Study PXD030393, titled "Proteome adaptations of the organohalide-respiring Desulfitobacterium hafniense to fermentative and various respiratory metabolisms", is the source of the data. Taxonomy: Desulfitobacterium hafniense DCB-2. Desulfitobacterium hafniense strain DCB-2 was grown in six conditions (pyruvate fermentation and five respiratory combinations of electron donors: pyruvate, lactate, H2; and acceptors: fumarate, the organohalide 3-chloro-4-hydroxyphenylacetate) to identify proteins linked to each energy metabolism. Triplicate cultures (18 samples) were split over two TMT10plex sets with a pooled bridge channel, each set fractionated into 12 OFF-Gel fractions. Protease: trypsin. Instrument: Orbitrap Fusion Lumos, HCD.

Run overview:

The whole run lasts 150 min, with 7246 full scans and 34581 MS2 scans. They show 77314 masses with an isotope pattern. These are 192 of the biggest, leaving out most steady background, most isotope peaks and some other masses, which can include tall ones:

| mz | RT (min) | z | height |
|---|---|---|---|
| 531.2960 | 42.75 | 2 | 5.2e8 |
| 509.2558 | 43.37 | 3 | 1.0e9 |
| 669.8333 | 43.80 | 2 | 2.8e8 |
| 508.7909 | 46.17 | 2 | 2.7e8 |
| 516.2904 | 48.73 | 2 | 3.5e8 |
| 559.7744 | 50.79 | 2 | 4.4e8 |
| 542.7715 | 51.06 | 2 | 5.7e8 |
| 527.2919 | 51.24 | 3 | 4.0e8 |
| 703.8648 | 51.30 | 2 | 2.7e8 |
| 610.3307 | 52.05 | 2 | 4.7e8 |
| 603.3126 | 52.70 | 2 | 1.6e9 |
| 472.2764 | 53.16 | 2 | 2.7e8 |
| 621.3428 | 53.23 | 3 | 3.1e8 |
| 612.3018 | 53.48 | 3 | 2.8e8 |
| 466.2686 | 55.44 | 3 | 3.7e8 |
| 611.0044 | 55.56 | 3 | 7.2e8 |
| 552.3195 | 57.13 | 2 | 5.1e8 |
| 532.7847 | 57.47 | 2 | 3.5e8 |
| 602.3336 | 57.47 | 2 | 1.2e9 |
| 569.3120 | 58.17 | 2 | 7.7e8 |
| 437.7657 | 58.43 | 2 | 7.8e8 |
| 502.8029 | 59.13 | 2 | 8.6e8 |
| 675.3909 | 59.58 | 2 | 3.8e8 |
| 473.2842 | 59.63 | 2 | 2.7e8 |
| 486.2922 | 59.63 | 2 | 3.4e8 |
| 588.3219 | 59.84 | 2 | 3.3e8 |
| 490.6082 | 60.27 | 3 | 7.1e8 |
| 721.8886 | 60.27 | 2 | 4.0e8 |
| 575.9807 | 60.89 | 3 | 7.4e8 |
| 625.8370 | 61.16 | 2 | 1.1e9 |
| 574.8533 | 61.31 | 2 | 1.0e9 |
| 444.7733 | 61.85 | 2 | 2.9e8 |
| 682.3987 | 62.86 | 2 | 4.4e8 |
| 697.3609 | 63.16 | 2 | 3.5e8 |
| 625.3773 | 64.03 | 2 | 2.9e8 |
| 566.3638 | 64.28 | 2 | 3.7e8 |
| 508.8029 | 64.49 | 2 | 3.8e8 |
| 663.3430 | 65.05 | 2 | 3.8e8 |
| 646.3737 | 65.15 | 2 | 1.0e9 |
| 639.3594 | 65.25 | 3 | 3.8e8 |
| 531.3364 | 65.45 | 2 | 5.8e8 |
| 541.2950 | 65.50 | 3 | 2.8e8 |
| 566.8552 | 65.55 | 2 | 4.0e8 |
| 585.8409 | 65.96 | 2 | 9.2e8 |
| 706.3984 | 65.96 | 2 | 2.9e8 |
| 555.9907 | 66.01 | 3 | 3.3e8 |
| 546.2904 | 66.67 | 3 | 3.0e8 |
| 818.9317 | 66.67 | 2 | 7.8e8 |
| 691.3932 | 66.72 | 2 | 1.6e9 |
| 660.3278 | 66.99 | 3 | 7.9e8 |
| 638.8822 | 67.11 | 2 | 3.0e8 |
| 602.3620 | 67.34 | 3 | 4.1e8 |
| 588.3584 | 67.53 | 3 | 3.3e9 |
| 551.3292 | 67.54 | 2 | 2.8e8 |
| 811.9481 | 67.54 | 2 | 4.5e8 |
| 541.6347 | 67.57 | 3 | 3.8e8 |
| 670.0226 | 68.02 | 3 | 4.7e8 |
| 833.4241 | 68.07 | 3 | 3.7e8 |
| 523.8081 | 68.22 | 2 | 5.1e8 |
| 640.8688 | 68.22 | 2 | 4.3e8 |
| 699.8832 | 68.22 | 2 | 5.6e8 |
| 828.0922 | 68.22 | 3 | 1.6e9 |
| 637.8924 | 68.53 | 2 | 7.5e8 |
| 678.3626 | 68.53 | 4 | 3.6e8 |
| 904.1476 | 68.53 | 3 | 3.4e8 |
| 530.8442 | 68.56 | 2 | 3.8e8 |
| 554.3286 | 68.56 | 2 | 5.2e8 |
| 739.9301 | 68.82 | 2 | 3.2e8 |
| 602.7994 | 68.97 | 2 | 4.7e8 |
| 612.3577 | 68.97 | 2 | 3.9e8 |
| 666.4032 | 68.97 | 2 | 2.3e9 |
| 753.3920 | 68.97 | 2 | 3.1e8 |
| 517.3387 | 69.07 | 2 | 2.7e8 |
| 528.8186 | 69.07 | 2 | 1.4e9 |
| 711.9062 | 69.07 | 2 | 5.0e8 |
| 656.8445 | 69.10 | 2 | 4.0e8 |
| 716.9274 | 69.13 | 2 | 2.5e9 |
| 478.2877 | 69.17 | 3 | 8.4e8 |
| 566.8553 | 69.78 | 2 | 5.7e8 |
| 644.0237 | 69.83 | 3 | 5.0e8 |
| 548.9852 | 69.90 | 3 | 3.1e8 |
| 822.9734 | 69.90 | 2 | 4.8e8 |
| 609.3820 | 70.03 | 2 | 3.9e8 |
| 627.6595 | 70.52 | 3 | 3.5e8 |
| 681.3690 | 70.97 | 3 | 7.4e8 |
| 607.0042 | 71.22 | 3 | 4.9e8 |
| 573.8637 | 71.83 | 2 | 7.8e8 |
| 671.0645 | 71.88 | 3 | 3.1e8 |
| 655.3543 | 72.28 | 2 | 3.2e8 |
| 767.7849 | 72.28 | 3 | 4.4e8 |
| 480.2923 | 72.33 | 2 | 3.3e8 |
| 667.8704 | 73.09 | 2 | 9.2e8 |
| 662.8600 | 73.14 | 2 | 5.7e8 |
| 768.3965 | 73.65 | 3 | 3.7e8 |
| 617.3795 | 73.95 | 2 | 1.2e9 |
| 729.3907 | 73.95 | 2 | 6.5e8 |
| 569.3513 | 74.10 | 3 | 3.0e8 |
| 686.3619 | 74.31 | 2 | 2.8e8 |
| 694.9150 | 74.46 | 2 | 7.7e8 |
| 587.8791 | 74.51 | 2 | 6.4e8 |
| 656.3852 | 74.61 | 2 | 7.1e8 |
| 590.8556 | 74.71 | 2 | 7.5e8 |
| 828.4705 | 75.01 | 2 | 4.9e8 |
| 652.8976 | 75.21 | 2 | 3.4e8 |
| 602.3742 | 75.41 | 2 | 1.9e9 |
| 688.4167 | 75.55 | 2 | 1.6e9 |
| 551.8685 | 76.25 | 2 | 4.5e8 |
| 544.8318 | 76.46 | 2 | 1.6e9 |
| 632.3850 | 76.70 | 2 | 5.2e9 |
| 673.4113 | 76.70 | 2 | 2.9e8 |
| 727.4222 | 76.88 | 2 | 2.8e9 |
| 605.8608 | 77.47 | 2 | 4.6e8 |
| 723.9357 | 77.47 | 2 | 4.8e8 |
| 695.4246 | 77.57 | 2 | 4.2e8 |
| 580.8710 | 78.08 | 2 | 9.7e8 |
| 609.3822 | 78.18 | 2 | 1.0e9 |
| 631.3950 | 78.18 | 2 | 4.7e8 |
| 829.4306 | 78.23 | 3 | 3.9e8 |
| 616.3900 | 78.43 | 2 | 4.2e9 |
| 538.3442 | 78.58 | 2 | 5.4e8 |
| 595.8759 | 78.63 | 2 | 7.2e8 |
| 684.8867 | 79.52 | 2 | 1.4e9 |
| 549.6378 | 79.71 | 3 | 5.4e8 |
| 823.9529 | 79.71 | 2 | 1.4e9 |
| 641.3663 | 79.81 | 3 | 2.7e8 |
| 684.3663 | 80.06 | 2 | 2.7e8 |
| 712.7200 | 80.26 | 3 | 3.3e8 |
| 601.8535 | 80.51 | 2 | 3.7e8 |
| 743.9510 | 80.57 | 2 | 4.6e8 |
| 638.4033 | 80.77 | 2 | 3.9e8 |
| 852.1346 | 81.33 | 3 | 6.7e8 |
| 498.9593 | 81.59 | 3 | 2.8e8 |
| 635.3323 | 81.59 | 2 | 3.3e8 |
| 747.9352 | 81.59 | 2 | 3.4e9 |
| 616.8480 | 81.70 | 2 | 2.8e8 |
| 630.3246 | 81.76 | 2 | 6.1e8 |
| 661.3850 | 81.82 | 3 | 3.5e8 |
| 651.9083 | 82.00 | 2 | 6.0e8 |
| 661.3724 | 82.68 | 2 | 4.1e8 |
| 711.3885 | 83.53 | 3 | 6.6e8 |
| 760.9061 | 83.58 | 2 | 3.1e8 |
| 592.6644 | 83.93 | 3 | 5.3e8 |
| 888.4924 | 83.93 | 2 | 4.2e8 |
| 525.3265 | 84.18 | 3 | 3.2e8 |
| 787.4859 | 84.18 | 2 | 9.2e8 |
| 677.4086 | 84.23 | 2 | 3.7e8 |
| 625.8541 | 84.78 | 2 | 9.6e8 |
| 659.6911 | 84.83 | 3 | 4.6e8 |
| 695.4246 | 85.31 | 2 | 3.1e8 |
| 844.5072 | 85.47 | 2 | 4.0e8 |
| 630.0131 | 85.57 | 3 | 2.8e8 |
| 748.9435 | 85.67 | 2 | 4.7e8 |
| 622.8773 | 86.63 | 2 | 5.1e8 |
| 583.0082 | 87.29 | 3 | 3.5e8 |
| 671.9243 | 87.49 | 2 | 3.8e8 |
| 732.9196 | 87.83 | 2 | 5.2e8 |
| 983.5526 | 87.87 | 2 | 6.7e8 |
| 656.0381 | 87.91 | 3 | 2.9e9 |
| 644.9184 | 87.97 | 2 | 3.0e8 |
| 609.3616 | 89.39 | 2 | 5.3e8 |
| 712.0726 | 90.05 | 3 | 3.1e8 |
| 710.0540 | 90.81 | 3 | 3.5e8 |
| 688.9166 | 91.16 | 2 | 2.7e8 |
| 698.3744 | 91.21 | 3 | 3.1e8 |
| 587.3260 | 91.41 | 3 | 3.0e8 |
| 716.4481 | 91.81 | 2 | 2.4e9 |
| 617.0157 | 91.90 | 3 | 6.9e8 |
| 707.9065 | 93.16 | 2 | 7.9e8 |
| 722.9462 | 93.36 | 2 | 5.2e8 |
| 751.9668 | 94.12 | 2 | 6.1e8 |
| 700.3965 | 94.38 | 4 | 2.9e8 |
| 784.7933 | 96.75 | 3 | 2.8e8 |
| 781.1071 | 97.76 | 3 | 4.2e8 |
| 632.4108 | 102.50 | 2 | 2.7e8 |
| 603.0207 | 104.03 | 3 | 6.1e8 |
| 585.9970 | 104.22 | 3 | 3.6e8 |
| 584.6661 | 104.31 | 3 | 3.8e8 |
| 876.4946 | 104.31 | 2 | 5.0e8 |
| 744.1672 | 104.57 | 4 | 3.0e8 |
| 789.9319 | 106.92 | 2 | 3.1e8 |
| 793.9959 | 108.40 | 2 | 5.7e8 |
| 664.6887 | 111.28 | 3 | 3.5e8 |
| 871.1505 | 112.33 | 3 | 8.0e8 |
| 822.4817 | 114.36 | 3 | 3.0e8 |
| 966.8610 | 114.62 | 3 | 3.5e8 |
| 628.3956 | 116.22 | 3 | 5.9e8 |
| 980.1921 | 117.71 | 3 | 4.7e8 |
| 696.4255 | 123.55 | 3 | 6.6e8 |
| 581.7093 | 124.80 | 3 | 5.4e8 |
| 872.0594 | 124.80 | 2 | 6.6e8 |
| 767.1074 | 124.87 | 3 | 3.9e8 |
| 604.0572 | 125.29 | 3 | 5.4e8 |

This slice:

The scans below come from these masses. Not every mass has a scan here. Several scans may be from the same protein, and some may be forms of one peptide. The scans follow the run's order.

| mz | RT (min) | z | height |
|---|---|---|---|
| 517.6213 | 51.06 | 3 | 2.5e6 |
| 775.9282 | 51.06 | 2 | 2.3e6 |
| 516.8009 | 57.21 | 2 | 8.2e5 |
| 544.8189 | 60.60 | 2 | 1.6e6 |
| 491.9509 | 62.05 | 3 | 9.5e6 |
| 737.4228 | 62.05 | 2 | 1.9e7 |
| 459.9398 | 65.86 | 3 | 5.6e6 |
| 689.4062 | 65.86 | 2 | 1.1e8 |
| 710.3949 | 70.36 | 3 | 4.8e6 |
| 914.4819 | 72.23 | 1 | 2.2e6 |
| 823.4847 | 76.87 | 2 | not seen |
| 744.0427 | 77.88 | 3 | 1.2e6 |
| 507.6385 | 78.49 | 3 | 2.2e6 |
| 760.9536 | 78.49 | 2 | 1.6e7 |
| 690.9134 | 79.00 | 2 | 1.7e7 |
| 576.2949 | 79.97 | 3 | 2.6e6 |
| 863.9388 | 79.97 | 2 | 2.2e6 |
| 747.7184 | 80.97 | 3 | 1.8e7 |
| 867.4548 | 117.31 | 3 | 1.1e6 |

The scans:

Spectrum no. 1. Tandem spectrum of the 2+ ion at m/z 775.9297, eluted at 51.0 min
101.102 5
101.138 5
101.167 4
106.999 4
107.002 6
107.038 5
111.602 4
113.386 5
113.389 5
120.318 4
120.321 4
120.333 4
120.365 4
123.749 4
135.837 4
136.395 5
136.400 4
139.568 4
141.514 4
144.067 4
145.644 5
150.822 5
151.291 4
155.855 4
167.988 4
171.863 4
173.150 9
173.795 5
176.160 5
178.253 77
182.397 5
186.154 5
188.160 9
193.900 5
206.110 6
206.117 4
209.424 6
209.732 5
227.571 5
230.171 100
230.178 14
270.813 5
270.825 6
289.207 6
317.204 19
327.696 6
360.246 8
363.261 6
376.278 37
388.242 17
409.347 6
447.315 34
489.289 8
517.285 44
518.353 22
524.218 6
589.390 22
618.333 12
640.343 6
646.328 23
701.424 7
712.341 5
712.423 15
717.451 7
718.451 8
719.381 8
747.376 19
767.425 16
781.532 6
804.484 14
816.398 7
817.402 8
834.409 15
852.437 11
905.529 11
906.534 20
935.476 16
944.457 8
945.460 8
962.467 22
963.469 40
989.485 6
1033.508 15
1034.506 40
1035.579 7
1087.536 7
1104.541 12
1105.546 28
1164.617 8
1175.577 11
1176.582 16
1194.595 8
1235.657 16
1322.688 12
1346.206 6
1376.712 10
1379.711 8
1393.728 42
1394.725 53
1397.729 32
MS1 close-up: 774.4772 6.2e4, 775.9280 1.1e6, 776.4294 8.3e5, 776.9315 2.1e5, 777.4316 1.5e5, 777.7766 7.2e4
Fragment ions: y1 376.28, y2 447.32, y3 518.35, y4 589.39, y5 717.45, y6 804.48, y7 905.53, b1 317.20, b2 388.24, b3 517.29, b4 646.33, b5 747.38, b6 834.41, b7 962.47, b8 1033.51, b9 1104.54, b10 1175.58, b6-18 816.40, b7-18 944.46, a1 289.21, a2 360.25, a3 489.29, a4 618.33, a5 719.38, cleaved tag 230.17, b6-18 isotope 817.40, b7-18 isotope 945.46, b10 isotope 1176.58
Call: [TMT6plex]-SAEETSQAAAK[TMT6plex] - very high

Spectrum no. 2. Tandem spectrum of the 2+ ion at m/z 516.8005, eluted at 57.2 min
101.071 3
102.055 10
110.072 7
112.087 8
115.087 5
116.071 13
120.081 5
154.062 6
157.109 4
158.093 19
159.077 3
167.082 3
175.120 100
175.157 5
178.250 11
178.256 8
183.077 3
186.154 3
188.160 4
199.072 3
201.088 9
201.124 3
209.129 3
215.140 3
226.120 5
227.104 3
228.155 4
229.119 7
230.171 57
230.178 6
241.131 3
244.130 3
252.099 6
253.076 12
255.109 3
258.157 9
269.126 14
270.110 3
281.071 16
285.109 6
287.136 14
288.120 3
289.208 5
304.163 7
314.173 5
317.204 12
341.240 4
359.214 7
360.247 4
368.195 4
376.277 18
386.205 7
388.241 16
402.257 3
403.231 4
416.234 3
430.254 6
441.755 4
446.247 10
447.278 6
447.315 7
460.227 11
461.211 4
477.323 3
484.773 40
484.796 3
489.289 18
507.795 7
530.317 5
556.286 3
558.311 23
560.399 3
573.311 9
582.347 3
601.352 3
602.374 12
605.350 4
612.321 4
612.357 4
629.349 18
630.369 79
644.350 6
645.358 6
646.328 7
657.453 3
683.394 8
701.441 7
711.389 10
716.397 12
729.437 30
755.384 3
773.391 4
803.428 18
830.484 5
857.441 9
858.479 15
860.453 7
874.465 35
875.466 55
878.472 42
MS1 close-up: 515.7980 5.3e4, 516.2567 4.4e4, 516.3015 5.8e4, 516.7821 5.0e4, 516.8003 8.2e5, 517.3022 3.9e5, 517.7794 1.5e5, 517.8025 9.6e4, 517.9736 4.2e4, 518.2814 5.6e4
Fragment ions: y1 175.12, y2 304.16, y3 403.23, y5 645.36, y6 716.40, b1 317.20, b2 388.24, b4 630.37, b5 729.44, b6 858.48, y1-18 157.11, y1-17 158.09, y2-17 287.14, y3-17 386.21, b4-18 612.36, a1 289.21, a2 360.25, a3 489.29, a4 602.37, a5 701.44, a6 830.48, parent-18^2+ 507.80, AEL internal 314.17, E immonium 102.06, R-17 immonium 112.09, cleaved tag 230.17
Call: [TMT6plex]-SAELVER - high

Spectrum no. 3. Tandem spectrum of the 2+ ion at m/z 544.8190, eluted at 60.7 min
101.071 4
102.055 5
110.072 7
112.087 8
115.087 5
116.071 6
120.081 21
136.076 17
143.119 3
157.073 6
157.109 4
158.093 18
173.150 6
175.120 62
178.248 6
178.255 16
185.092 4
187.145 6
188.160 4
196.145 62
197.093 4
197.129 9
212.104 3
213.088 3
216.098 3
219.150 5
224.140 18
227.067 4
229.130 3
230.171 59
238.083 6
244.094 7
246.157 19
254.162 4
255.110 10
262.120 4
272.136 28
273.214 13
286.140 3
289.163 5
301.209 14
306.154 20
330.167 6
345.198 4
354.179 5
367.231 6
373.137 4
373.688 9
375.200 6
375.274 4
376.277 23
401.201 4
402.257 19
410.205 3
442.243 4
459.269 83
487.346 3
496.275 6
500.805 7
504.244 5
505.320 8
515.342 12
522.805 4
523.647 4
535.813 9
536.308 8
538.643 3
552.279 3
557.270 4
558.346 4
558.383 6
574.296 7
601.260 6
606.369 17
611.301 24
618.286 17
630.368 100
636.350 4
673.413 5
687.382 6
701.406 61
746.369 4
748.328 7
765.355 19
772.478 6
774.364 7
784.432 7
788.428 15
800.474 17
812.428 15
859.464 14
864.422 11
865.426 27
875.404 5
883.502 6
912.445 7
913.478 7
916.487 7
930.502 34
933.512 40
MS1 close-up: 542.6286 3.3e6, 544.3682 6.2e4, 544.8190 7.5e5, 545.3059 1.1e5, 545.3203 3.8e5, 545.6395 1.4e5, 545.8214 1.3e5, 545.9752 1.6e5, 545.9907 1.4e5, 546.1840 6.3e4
Fragment ions: y1 175.12, y2 289.16, y4 459.27, y5 574.30, y6 687.38, y7 788.43, b1 301.21, b2 402.26, b3 515.34, b4 630.37, b5 701.41, b6 800.47, y1-18 157.11, y1-17 158.09, y2-17 272.14, y4-17 442.24, y5-17 557.27, a1 273.21, a3 487.35, a5 673.41, a6 772.48, parent-18^2+ 535.81, parent-17^2+ 536.31, DAV internal 286.14, TLD internal 330.17, R-17 immonium 112.09, cleaved tag 230.17
Call: [TMT6plex]-ATLDAVNR - very high

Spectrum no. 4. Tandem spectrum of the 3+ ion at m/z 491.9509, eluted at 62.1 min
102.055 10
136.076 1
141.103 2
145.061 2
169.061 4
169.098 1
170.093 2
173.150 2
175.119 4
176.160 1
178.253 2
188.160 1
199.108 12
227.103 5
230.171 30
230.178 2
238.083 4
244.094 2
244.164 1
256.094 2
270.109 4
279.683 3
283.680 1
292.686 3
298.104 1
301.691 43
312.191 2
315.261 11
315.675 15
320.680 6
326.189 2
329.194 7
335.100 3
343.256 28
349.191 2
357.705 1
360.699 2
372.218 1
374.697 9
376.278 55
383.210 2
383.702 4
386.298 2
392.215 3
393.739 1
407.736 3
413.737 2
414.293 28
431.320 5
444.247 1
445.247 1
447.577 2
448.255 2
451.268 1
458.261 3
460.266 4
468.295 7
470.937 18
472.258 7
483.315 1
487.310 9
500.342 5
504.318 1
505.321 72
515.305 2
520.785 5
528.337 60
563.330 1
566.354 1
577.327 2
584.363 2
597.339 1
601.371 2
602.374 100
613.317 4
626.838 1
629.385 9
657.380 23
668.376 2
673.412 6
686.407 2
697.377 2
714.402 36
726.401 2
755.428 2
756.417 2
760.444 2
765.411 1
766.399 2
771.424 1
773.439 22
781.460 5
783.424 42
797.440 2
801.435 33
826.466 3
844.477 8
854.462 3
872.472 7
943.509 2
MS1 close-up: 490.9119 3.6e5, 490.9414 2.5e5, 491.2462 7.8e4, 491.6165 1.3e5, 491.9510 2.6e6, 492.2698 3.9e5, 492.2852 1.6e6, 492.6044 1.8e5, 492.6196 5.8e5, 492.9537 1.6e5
Fragment ions: y1 376.28, y2 505.32, y3 602.37, y3^2+ 301.69, y4 673.41, y5 760.44, b1 343.26, b2 414.29, b3 528.34, b4 657.38, b5 714.40, b6 801.44, b7 872.47, y2-18 487.31, y3-18 584.36, y3-18^2+ 292.69, b5-17 697.38, b6-18 783.42, b7-18 854.46, a1 315.26, a2 386.30, a3 500.34, a4 629.39, a5 686.41, a6 773.44, a7 844.48, AP-28 internal 141.10, GS internal 145.06, AP internal 169.10, PE-28 internal 199.11, PE internal 227.10, NE internal 244.09, E immonium 102.06, cleaved tag 230.17
Call: [TMT6plex]-IANEGSAPEK[TMT6plex] - very high

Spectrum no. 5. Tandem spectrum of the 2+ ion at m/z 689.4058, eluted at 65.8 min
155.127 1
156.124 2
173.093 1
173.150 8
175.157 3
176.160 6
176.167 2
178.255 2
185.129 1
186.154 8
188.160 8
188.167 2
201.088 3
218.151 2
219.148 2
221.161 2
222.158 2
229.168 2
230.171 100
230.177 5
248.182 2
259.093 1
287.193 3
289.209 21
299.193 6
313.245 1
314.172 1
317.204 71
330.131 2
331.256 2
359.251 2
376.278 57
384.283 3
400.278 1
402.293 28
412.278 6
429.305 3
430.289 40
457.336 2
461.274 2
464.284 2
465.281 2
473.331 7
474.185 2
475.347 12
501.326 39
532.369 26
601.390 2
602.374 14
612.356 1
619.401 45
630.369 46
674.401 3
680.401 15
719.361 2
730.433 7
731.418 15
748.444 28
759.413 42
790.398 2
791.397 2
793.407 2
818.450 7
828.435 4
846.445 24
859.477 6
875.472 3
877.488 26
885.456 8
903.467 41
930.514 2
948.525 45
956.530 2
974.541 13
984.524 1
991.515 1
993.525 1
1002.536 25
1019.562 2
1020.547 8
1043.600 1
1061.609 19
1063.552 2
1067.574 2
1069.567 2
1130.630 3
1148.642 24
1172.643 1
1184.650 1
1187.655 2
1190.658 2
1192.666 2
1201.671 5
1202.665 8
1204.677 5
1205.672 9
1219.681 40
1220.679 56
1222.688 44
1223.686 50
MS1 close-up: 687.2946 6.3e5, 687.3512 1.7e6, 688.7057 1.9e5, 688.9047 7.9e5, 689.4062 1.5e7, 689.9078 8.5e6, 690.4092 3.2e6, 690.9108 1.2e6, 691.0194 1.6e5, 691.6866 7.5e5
Fragment ions: y1 376.28, y2 475.35, y3 532.37, y4 619.40, y5 748.44, y6 877.49, y7 948.53, y8 1061.61, b1 317.20, b2 430.29, b3 501.33, b4 630.37, b5 759.41, b6 846.45, b7 903.47, b8 1002.54, y1-17 359.25, y2-18 457.34, y4-18 601.39, y4-17 602.37, y5-18 730.43, y5-17 731.42, y6-18 859.48, y7-18 930.51, y8-18 1043.60, b2-18 412.28, b4-18 612.36, b6-18 828.44, b7-18 885.46, b8-18 984.52, a1 289.21, a2 402.29, a3 473.33, a6 818.45, a7 875.47, a8 974.54, parent-18^2+ 680.40, AE-28 internal 173.09, IA internal 185.13, AE internal 201.09, EE internal 259.09, IAE internal 314.17, AEE internal 330.13, cleaved tag 230.17
Call: [TMT6plex]-SIAEESGVK[TMT6plex] - very high

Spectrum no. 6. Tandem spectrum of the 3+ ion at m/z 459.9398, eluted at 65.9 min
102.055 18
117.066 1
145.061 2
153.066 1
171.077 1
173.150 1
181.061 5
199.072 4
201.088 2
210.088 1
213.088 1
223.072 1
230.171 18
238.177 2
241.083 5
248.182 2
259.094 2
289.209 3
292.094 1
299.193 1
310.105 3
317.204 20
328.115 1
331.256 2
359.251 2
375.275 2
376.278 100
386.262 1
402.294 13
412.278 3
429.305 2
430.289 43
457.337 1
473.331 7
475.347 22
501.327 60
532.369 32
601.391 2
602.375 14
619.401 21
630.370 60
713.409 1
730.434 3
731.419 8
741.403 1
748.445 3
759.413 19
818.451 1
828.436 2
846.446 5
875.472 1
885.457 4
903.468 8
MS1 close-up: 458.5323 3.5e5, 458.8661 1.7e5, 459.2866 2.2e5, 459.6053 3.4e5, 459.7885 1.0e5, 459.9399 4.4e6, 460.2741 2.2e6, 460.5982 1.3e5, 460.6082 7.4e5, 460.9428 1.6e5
Same neutral mass as scan 5, at another charge and at about the same time. Recurring here: that scan's b5, b6, b7, y1, y2, y3, y4 and y5.
Fragment ions: y1 376.28, y2 475.35, y2^2+ 238.18, y3 532.37, y4 619.40, y5 748.45, b1 317.20, b2 430.29, b3 501.33, b4 630.37, b5 759.41, b6 846.45, b7 903.47, y1-17 359.25, y2-18 457.34, y4-18 601.39, y4-17 602.38, y5-18 730.43, y5-17 731.42, b2-18 412.28, b5-18 741.40, b6-18 828.44, b7-18 885.46, a1 289.21, a2 402.29, a3 473.33, a6 818.45, a7 875.47, SG-28 internal 117.07, SG internal 145.06, AE internal 201.09, EE-18 internal 241.08, EE internal 259.09, E immonium 102.06, cleaved tag 230.17
Call: [TMT6plex]-SIAEESGVK[TMT6plex] - very high

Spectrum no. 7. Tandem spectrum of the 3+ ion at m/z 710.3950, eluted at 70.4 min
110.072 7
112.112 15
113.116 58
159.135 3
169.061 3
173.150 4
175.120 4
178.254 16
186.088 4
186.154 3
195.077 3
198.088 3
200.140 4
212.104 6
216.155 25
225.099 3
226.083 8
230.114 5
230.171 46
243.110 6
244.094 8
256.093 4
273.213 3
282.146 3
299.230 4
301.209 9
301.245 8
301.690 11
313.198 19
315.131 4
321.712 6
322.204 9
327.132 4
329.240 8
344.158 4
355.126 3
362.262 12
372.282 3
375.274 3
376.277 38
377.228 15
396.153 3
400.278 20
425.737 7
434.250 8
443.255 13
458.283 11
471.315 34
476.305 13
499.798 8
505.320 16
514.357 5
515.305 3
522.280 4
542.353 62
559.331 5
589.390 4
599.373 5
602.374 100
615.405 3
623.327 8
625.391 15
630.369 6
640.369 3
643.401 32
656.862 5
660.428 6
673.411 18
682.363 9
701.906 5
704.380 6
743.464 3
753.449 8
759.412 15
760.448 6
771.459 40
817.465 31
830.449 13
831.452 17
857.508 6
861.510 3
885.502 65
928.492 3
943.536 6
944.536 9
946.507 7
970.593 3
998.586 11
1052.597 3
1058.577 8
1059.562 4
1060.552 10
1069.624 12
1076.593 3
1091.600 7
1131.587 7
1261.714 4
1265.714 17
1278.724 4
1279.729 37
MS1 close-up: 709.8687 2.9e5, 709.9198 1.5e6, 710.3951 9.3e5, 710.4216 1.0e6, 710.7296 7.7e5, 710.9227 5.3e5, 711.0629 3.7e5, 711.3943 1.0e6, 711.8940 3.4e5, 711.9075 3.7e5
Against scan 4, this peptide measures about 655.33 Da heavier. The peaks in common include that scan's y1, y2, y3, y3^2+, y4 and y5. Shifted by that mass: scan 4's b1 to 998.59 (b8 here), b2 to 1069.62 (b9 here).
Fragment ions: y1 376.28, y2 505.32, y3 602.37, y3^2+ 301.69, y4 673.41, y5 760.45, y6 817.47, y7 946.51, y8 1060.55, y9 1131.59, b1 301.21, b2 400.28, b3 471.32, b4 542.35, b5 643.40, b6 771.46, b7 885.50, b8 998.59, b9 1069.62, y7-18 928.49, b5-18 625.39, b6-18 753.45, b9-17 1052.60, a1 273.21, a2 372.28, a4 514.36, a5 615.41, a6 743.46, a7 857.51, a8 970.59, AN internal 186.09, TQ-18 internal 212.10, NE-18 internal 226.08, TQ internal 230.11, QN internal 243.11, NE internal 244.09, ANE internal 315.13, TQN internal 344.16, cleaved tag 230.17
Call: [TMT6plex]-AVAATQNIANEGSAPEK[TMT6plex] - very high

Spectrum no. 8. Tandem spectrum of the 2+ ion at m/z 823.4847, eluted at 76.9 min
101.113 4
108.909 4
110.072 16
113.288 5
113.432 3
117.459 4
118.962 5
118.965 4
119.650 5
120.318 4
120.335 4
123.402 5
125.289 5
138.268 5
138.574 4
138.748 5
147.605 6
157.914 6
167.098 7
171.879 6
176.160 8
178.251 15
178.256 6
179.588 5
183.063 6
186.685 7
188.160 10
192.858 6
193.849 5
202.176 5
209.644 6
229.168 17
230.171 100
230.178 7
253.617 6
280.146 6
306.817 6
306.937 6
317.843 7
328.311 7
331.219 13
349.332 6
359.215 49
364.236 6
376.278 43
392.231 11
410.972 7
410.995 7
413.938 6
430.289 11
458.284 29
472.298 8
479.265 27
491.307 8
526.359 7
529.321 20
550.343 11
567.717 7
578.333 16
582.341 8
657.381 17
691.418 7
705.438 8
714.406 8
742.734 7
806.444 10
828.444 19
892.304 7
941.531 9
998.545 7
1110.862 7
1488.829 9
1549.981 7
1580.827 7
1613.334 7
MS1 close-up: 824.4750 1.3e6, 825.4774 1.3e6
Fragment ions: y1 376.28, y2 491.31, y4 705.44, b1 359.22, b2 458.28, b3 529.32, b4 657.38, b5 714.41, b6 828.44, b7 941.53, a1 331.22, a2 430.29, cleaved tag 230.17
Call: [TMT6plex]-EVAQGNLTIDK[TMT6plex] - very high

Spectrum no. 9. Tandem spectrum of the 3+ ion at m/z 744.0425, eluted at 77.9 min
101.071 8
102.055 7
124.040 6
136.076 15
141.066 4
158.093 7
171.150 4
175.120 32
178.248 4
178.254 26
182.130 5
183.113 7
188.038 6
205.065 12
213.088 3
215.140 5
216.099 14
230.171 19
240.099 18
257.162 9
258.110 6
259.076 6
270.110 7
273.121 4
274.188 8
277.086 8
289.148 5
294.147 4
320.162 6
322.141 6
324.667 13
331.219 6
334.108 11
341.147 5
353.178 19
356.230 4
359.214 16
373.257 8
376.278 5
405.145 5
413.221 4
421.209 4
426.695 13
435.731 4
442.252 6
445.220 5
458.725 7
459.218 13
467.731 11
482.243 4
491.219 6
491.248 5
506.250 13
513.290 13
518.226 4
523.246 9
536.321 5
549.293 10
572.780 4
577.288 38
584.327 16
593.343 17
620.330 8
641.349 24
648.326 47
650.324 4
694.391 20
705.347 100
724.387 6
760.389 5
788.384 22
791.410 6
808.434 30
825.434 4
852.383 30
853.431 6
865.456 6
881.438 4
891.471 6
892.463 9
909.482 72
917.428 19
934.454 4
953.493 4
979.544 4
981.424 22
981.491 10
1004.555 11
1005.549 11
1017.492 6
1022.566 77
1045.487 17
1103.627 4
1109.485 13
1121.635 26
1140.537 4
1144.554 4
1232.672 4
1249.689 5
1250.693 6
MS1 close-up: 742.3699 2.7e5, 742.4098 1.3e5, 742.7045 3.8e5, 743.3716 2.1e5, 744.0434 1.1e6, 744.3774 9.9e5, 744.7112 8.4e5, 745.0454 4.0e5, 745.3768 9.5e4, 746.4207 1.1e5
Fragment ions: y1 175.12, y2 274.19, y3 373.26, y4 536.32, y5 593.34, y6 694.39, y7 808.43, y8 909.48, y9 1022.57, y10 1121.64, y11 1249.69, b1 359.21, b2 506.25, b3 577.29, b4 648.33, b5 705.35, b6 852.38, b7 981.42, b8 1109.49, y1-17 158.09, y2-17 257.16, y3-17 356.23, y7-17 791.41, y8-18 891.47, y8-17 892.46, y9-18 1004.56, y9-17 1005.55, y10-18 1103.63, y11-17 1232.67, b2-64 442.25, b3-64 513.29, b4-64 584.33, b5-64 641.35, b6-64 788.38, b7-64 917.43, b8-64 1045.49, b9-64 1144.55, a1 331.22, a3 549.29, a4 620.33, GM[Oxidation] internal 205.07, LT internal 215.14, TN internal 216.10, EQ-18 internal 240.10, EQ internal 258.11, M[Oxidation]E-18 internal 259.08, NTG internal 273.12, M[Oxidation]E internal 277.09, GYV internal 320.16, TGY internal 322.14, GM[Oxidation]E internal 334.11, M[Oxidation]EQ internal 405.15, TGYV internal 421.21, Q immonium 101.07, E immonium 102.06, Y immonium 136.08, cleaved tag 230.17, y11 isotope 1250.69
Call: [TMT6plex]-EM[Oxidation]AAGM[Oxidation]EQVLTNTGYVVR - very high

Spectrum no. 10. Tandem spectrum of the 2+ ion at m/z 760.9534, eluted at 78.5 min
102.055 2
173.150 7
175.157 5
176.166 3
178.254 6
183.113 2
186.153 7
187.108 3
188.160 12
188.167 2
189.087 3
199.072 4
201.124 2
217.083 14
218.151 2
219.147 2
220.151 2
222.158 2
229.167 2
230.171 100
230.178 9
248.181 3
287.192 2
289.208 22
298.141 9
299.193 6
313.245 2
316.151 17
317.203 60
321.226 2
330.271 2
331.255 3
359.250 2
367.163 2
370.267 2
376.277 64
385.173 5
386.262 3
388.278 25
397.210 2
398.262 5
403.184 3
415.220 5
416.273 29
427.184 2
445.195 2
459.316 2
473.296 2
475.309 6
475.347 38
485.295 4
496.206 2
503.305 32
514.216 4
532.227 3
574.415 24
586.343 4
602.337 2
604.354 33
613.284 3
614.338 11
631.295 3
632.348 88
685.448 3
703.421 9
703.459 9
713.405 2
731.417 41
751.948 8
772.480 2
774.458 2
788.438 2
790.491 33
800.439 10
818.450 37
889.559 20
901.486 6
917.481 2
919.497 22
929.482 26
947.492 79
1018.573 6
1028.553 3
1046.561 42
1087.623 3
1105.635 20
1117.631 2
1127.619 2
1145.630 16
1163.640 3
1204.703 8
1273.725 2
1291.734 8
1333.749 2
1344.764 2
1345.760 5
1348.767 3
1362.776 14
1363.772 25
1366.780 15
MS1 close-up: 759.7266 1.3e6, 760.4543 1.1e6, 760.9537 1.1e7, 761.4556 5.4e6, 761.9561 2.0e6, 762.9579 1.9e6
Fragment ions: y1 376.28, y2 475.35, y3 574.42, y4 703.46, y5 790.49, y6 889.56, y8 1105.64, y9 1204.70, b1 317.20, b2 416.27, b3 503.31, b4 632.35, b5 731.42, b6 818.45, b7 947.49, b8 1046.56, b9 1145.63, y1-17 359.25, y4-18 685.45, y5-18 772.48, y8-18 1087.62, b2-18 398.26, b3-18 485.30, b4-18 614.34, b5-18 713.41, b6-18 800.44, b7-18 929.48, b8-18 1028.55, b9-18 1127.62, a1 289.21, a2 388.28, a3 475.31, a4 604.35, a5 703.42, a7 919.50, a8 1018.57, a9 1117.63, parent-18^2+ 751.95, VS internal 187.11, SE-28 internal 189.09, SE-18 internal 199.07, SE internal 217.08, VSE-18 internal 298.14, VSE internal 316.15, SEVS internal 403.18, VSEV internal 415.22, EVSE internal 445.20, E immonium 102.06, cleaved tag 230.17
Call: [TMT6plex]-SVSEVSEVVK[TMT6plex] - very high

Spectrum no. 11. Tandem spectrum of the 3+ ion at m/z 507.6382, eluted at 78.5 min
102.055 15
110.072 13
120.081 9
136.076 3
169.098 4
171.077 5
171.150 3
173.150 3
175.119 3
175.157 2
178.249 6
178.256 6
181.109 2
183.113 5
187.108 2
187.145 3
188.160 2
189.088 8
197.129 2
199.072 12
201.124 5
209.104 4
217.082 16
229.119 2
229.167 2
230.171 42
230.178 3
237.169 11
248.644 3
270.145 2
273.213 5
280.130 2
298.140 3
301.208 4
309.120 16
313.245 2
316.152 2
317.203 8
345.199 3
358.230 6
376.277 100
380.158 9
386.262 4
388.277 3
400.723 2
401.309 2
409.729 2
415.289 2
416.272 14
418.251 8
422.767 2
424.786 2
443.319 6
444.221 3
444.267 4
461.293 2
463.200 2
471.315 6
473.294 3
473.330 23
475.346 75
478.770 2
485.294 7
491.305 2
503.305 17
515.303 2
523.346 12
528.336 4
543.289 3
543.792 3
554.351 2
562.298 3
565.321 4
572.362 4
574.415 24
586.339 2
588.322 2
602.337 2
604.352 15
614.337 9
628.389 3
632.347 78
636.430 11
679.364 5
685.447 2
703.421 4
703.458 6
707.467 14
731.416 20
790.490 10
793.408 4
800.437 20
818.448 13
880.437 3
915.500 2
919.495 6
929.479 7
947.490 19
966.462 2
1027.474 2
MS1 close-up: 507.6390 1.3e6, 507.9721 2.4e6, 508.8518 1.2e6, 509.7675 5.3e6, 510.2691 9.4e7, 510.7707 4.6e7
Same neutral mass as scan 10, in a different charge state and at about the same time. Shared peaks include scan 10's b5, b6, b7, y1, y2, y3, y4 and y5.
Fragment ions: y1 376.28, y2 475.35, y3 574.42, y4 703.46, y5 790.49, b1 317.20, b2 416.27, b3 503.31, b4 632.35, b5 731.42, b6 818.45, b7 947.49, y4-18 685.45, b3-18 485.29, b4-18 614.34, b6-18 800.44, b7-18 929.48, a2 388.28, a4 604.35, a5 703.42, a7 919.50, VS-18 internal 169.10, VS internal 187.11, SE-28 internal 189.09, SE-18 internal 199.07, EV-28 internal 201.12, SE internal 217.08, EV internal 229.12, VSE-18 internal 298.14, VSE internal 316.15, E immonium 102.06, cleaved tag 230.17
Call: [TMT6plex]-SVSEVSEVVK[TMT6plex] - very high

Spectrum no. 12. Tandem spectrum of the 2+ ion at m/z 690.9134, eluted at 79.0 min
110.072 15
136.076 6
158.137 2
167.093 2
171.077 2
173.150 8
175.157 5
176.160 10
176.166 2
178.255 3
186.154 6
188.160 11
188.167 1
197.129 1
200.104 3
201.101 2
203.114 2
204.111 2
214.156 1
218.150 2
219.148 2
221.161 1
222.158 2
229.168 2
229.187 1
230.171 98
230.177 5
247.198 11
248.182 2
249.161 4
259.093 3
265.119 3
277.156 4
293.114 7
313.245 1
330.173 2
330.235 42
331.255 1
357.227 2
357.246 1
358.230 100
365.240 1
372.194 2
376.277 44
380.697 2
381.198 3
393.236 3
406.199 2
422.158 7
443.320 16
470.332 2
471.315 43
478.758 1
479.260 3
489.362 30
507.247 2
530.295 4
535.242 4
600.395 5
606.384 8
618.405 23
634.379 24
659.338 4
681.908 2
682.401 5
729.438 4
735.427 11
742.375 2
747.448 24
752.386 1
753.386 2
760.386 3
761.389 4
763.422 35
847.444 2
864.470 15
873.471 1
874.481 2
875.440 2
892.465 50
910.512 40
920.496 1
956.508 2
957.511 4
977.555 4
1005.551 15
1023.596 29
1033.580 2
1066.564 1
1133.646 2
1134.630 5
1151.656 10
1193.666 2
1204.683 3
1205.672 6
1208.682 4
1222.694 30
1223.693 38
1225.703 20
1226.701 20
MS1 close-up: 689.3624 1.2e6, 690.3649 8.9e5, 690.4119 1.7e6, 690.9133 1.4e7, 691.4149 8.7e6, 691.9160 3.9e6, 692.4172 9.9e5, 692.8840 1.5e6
Fragment ions: y1 376.28, y2 489.36, y3 618.41, y4 747.45, y5 910.51, y6 1023.60, b1 358.23, b2 471.32, b3 634.38, b4 763.42, b5 892.47, b6 1005.55, y3-18 600.40, y4-18 729.44, b5-17 875.44, a1 330.24, a2 443.32, a3 606.38, a4 735.43, a5 864.47, a6 977.56, parent-18^2+ 681.91, parent-17^2+ 682.40, IY-28 internal 249.16, EE internal 259.09, YE-28 internal 265.12, IY internal 277.16, YE internal 293.11, IYE internal 406.20, YEE internal 422.16, IYEE internal 535.24, Y immonium 136.08, cleaved tag 230.17
Call: [TMT6plex]-QIYEEIK[TMT6plex] - very high

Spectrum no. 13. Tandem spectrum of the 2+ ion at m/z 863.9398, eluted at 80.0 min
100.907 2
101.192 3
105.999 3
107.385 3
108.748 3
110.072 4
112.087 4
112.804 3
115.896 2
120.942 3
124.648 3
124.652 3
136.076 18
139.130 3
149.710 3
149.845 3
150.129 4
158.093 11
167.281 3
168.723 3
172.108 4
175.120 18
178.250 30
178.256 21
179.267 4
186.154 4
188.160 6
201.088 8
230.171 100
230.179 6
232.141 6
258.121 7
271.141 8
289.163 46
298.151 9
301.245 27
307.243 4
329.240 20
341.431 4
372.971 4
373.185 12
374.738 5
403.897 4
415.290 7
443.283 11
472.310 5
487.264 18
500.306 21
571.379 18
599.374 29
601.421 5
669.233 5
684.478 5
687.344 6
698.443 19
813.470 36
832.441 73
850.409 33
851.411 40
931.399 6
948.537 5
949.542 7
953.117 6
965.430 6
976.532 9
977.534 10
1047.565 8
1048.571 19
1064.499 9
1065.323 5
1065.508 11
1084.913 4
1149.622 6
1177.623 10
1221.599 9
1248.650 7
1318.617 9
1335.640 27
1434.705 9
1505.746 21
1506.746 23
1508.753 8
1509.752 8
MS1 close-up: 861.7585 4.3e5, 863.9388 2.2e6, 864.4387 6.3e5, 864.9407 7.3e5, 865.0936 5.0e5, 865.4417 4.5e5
Fragment ions: y1 175.12, y2 232.14, b1 329.24, b2 443.28, b3 500.31, b4 599.37, b5 698.44, b6 813.47, b7 976.53, b8 1047.57, y1-17 158.09, y5-64 487.26, y7-64 687.34, y8-64 850.41, y9-64 965.43, y10-64 1064.50, a1 301.25, a2 415.29, a3 472.31, a4 571.38, a7 948.54, NGV internal 271.14, R-17 immonium 112.09, Y immonium 136.08, cleaved tag 230.17, b7 isotope 977.53, y10-64 isotope 1065.51
Call: [TMT6plex]-VNGVVDYAEATM[Oxidation]GR - very high

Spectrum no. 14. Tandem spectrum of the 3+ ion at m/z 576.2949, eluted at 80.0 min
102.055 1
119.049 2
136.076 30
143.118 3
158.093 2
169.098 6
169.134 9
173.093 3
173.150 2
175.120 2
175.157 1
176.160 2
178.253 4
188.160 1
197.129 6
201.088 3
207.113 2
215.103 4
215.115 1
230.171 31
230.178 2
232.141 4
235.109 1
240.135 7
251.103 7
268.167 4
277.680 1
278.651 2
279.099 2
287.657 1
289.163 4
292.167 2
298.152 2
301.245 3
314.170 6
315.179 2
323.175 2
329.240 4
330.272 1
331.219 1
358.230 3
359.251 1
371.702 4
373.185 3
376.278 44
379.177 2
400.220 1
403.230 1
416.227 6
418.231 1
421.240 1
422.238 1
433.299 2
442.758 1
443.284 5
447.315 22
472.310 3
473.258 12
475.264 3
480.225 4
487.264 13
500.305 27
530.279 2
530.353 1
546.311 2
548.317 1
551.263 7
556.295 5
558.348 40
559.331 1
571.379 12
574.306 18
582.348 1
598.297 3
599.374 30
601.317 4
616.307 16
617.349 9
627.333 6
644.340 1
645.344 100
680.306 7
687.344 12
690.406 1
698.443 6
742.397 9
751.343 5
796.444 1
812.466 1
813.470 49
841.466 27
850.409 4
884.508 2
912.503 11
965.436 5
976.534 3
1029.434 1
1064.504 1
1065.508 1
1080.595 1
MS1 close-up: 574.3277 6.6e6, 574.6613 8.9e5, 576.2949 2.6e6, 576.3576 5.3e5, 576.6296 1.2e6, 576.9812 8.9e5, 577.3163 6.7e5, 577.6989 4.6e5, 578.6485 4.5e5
Same neutral mass as scan 13, at another charge and at about the same time. The peaks in common include that scan's b2, b3, b4, b5, b6, b7, y1 and y2.
Fragment ions: y1 175.12, y2 232.14, y3 379.18, y4 480.23, y5 551.26, y6 680.31, y7 751.34, y9 1029.43, b1 329.24, b2 443.28, b3 500.31, b4 599.37, b5 698.44, b6 813.47, b7 976.53, y1-17 158.09, y2-17 215.12, y3-64 315.18, y4-64 416.23, y5-64 487.26, y6-64 616.31, y7-64 687.34, y8-64 850.41, y9-64 965.44, y10-64 1064.50, b4-17 582.35, b6-17 796.44, a1 301.25, a3 472.31, a4 571.38, VVD internal 314.17, E immonium 102.06, Y immonium 136.08, cleaved tag 230.17, y10-64 isotope 1065.51
Call: [TMT6plex]-VNGVVDYAEATM[Oxidation]GR - very high

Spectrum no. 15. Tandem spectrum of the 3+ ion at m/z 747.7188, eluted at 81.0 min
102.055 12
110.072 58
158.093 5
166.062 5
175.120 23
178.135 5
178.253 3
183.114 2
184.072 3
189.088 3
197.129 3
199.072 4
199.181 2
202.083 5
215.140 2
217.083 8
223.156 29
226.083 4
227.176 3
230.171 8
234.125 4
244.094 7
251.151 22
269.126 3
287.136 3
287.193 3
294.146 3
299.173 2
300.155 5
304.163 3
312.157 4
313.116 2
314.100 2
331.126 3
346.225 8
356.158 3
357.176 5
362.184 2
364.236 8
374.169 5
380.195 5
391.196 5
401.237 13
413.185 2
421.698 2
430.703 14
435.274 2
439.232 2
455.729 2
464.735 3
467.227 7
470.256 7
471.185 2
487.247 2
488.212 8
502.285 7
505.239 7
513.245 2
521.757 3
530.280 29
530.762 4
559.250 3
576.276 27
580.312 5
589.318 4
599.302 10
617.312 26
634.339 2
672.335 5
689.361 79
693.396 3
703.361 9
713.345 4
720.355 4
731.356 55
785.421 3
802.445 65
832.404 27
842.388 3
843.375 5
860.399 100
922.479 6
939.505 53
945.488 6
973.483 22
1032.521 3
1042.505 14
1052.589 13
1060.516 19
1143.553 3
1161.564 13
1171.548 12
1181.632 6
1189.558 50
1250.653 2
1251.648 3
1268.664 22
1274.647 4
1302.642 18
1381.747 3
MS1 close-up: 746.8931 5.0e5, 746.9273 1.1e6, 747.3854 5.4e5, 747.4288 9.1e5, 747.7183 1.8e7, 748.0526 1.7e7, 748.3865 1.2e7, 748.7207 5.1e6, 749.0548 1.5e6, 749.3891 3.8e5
Fragment ions: y1 175.12, y2 304.16, y3 391.20, y4 505.24, y5 576.28, y6 689.36, y7 802.45, y8 939.51, y8^2+ 470.26, y9 1052.59, y10 1181.63, y11 1268.66, y12 1381.75, b1 287.19, b2 401.24, b3 530.28, b4 617.31, b5 731.36, b6 860.40, b7 973.48, b8 1060.52, b9 1189.56, b10 1302.64, b11^2+ 720.36, y1-17 158.09, y2-17 287.14, y3-17 374.17, y4-17 488.21, y5-17 559.25, y6-17 672.34, y7-17 785.42, y8-17 922.48, y11-18 1250.65, y11-17 1251.65, b4-18 599.30, b5-18 713.35, b6-18 842.39, b6-17 843.38, b8-18 1042.51, b9-18 1171.55, a3 502.29, a4 589.32, a5 703.36, a6 832.40, a7 945.49, a8 1032.52, a9 1161.56, a10 1274.65, SN-18 internal 184.07, ES-28 internal 189.09, ES-18 internal 199.07, IL-28 internal 199.18, SN internal 202.08, ES internal 217.08, IH-28 internal 223.16, NE-18 internal 226.08, IL internal 227.18, NE internal 244.09, IH internal 251.15, LAN internal 299.17, NES-18 internal 313.12, NES internal 331.13, NEI internal 357.18, EIH-18 internal 362.18, IHI internal 364.24, EIH internal 380.20, HILA internal 435.27, SEIH internal 467.23, E immonium 102.06, H immonium 110.07, cleaved tag 230.17
Call: [TMT6plex]-GNESNEISEIHILANSER - very high

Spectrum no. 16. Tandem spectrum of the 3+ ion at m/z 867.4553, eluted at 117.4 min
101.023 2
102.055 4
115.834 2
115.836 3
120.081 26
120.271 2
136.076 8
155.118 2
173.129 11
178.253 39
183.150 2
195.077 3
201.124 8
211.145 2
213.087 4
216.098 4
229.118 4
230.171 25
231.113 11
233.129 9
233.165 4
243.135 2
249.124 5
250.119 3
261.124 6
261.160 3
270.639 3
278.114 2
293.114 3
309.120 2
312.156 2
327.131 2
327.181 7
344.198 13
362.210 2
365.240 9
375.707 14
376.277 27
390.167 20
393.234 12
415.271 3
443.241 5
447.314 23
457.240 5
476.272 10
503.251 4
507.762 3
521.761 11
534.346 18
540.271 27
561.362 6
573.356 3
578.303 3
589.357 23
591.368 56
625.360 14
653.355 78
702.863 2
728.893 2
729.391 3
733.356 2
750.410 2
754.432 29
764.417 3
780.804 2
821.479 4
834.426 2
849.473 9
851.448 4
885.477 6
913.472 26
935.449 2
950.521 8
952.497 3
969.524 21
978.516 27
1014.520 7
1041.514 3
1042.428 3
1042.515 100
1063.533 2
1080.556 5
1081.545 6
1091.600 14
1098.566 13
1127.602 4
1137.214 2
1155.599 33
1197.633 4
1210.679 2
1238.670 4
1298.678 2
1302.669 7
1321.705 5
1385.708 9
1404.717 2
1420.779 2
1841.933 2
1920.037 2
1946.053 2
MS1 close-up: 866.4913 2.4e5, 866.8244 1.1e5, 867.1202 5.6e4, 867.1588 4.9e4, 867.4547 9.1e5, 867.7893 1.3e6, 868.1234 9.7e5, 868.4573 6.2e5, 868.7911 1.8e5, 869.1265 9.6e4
Fragment ions: y1 376.28, y2 447.31, y3 534.35, y4 591.37, y5 754.43, y7 969.52, y8 1098.57, y9 1197.63, y10 1298.68, b1 393.23, b2 540.27, b3 653.36, b4 750.41, b5 913.47, b6 1042.52, b7 1155.60, b8 1302.67, y4-18 573.36, y6-17 851.45, y7-17 952.50, y8-18 1080.56, y8-17 1081.55, b2-64 476.27, b3-64 589.36, b5-64 849.47, b6-64 978.52, b7-64 1091.60, b8-64 1238.67, b9-18 1385.71, a1 365.24, a3 625.36, a5 885.48, a6 1014.52, a7 1127.60, TV-28 internal 173.13, LP-28 internal 183.15, TV internal 201.12, LP internal 211.15, TN internal 216.10, VE internal 229.12, FT-18 internal 231.11, PY-28 internal 233.13, LF-28 internal 233.17, EL internal 243.14, FT internal 249.12, NY-28 internal 250.12, PY internal 261.12, LF internal 261.16, NY internal 278.11, YE internal 293.11, LFT-18 internal 344.20, LFT internal 362.21, PYE internal 390.17, LPYE internal 503.25, E immonium 102.06, F immonium 120.08, Y immonium 136.08, cleaved tag 230.17
Call: [TMT6plex]-YM[Oxidation]LPYELFTVETNYGSAK[TMT6plex] - very high

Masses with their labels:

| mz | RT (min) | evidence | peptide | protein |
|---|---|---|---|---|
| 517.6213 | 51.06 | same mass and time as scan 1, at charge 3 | [TMT6plex]-SAEETSQAAAK[TMT6plex] | Methyl-accepting chemotaxis sensory transducer with Cache sensor (B8FY42) |
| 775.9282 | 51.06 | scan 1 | [TMT6plex]-SAEETSQAAAK[TMT6plex] | Methyl-accepting chemotaxis sensory transducer with Cache sensor (B8FY42) |
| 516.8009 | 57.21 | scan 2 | [TMT6plex]-SAELVER | Methyl-accepting chemotaxis sensory transducer with Cache sensor (B8FY42) |
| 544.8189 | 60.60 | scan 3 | [TMT6plex]-ATLDAVNR | Uncharacterized protein (B8G204) |
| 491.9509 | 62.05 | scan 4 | [TMT6plex]-IANEGSAPEK[TMT6plex] | Citrate transporter (B8G252) |
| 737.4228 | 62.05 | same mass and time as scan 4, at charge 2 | [TMT6plex]-IANEGSAPEK[TMT6plex] | Citrate transporter (B8G252) |
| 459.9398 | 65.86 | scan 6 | [TMT6plex]-SIAEESGVK[TMT6plex] | Citrate transporter (B8G252) |
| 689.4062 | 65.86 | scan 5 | [TMT6plex]-SIAEESGVK[TMT6plex] | Citrate transporter (B8G252) |
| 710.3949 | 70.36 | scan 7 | [TMT6plex]-AVAATQNIANEGSAPEK[TMT6plex] | Citrate transporter (B8G252) |
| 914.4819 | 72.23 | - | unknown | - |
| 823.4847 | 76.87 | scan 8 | [TMT6plex]-EVAQGNLTIDK[TMT6plex] | Methyl-accepting chemotaxis sensory transducer with Cache sensor (B8FY42) |
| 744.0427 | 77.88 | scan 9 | [TMT6plex]-EM[Oxidation]AAGM[Oxidation]EQVLTNTGYVVR | Methyl-accepting chemotaxis sensory transducer with Cache sensor (B8FY42) |
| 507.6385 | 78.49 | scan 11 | [TMT6plex]-SVSEVSEVVK[TMT6plex] | Methyl-accepting chemotaxis sensory transducer with Cache sensor (B8FY42) |
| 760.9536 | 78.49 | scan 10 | [TMT6plex]-SVSEVSEVVK[TMT6plex] | Methyl-accepting chemotaxis sensory transducer with Cache sensor (B8FY42) |
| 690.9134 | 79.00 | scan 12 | [TMT6plex]-QIYEEIK[TMT6plex] | larC |
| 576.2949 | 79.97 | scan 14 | [TMT6plex]-VNGVVDYAEATM[Oxidation]GR | Amino acid permease-associated region (B8FVB0) |
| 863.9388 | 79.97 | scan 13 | [TMT6plex]-VNGVVDYAEATM[Oxidation]GR | Amino acid permease-associated region (B8FVB0) |
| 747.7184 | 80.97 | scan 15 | [TMT6plex]-GNESNEISEIHILANSER | Uncharacterized protein (B8G204) |
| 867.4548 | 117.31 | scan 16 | [TMT6plex]-YM[Oxidation]LPYELFTVETNYGSAK[TMT6plex] | larC |

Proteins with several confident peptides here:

- Scans 1, 2, 8, 9, 10 and 11: 5 peptides of Methyl-accepting chemotaxis sensory transducer with Cache sensor (Dhaf_0078, B8FY42). These scans cover residues 245-255, 330-368 and 390-396 of its 588 residues.
- Scans 3 and 15: 2 peptides of Uncharacterized protein (Dhaf_0460, B8G204). These scans cover residues 27-44 and 207-214 of its 219 residues.
- Scans 4, 5, 6 and 7: 3 peptides of Citrate transporter (Dhaf_1314, B8G252). These scans cover residues 225-241 and 433-441 of its 469 residues.
- Scans 12 and 16: 2 peptides of Pyridinium-3,5-bisthiocarboxylic acid mononucleotide nickel insertion protein (larC, B8G2K7). These scans cover residues 331-348 and 381-387 of its 402 residues.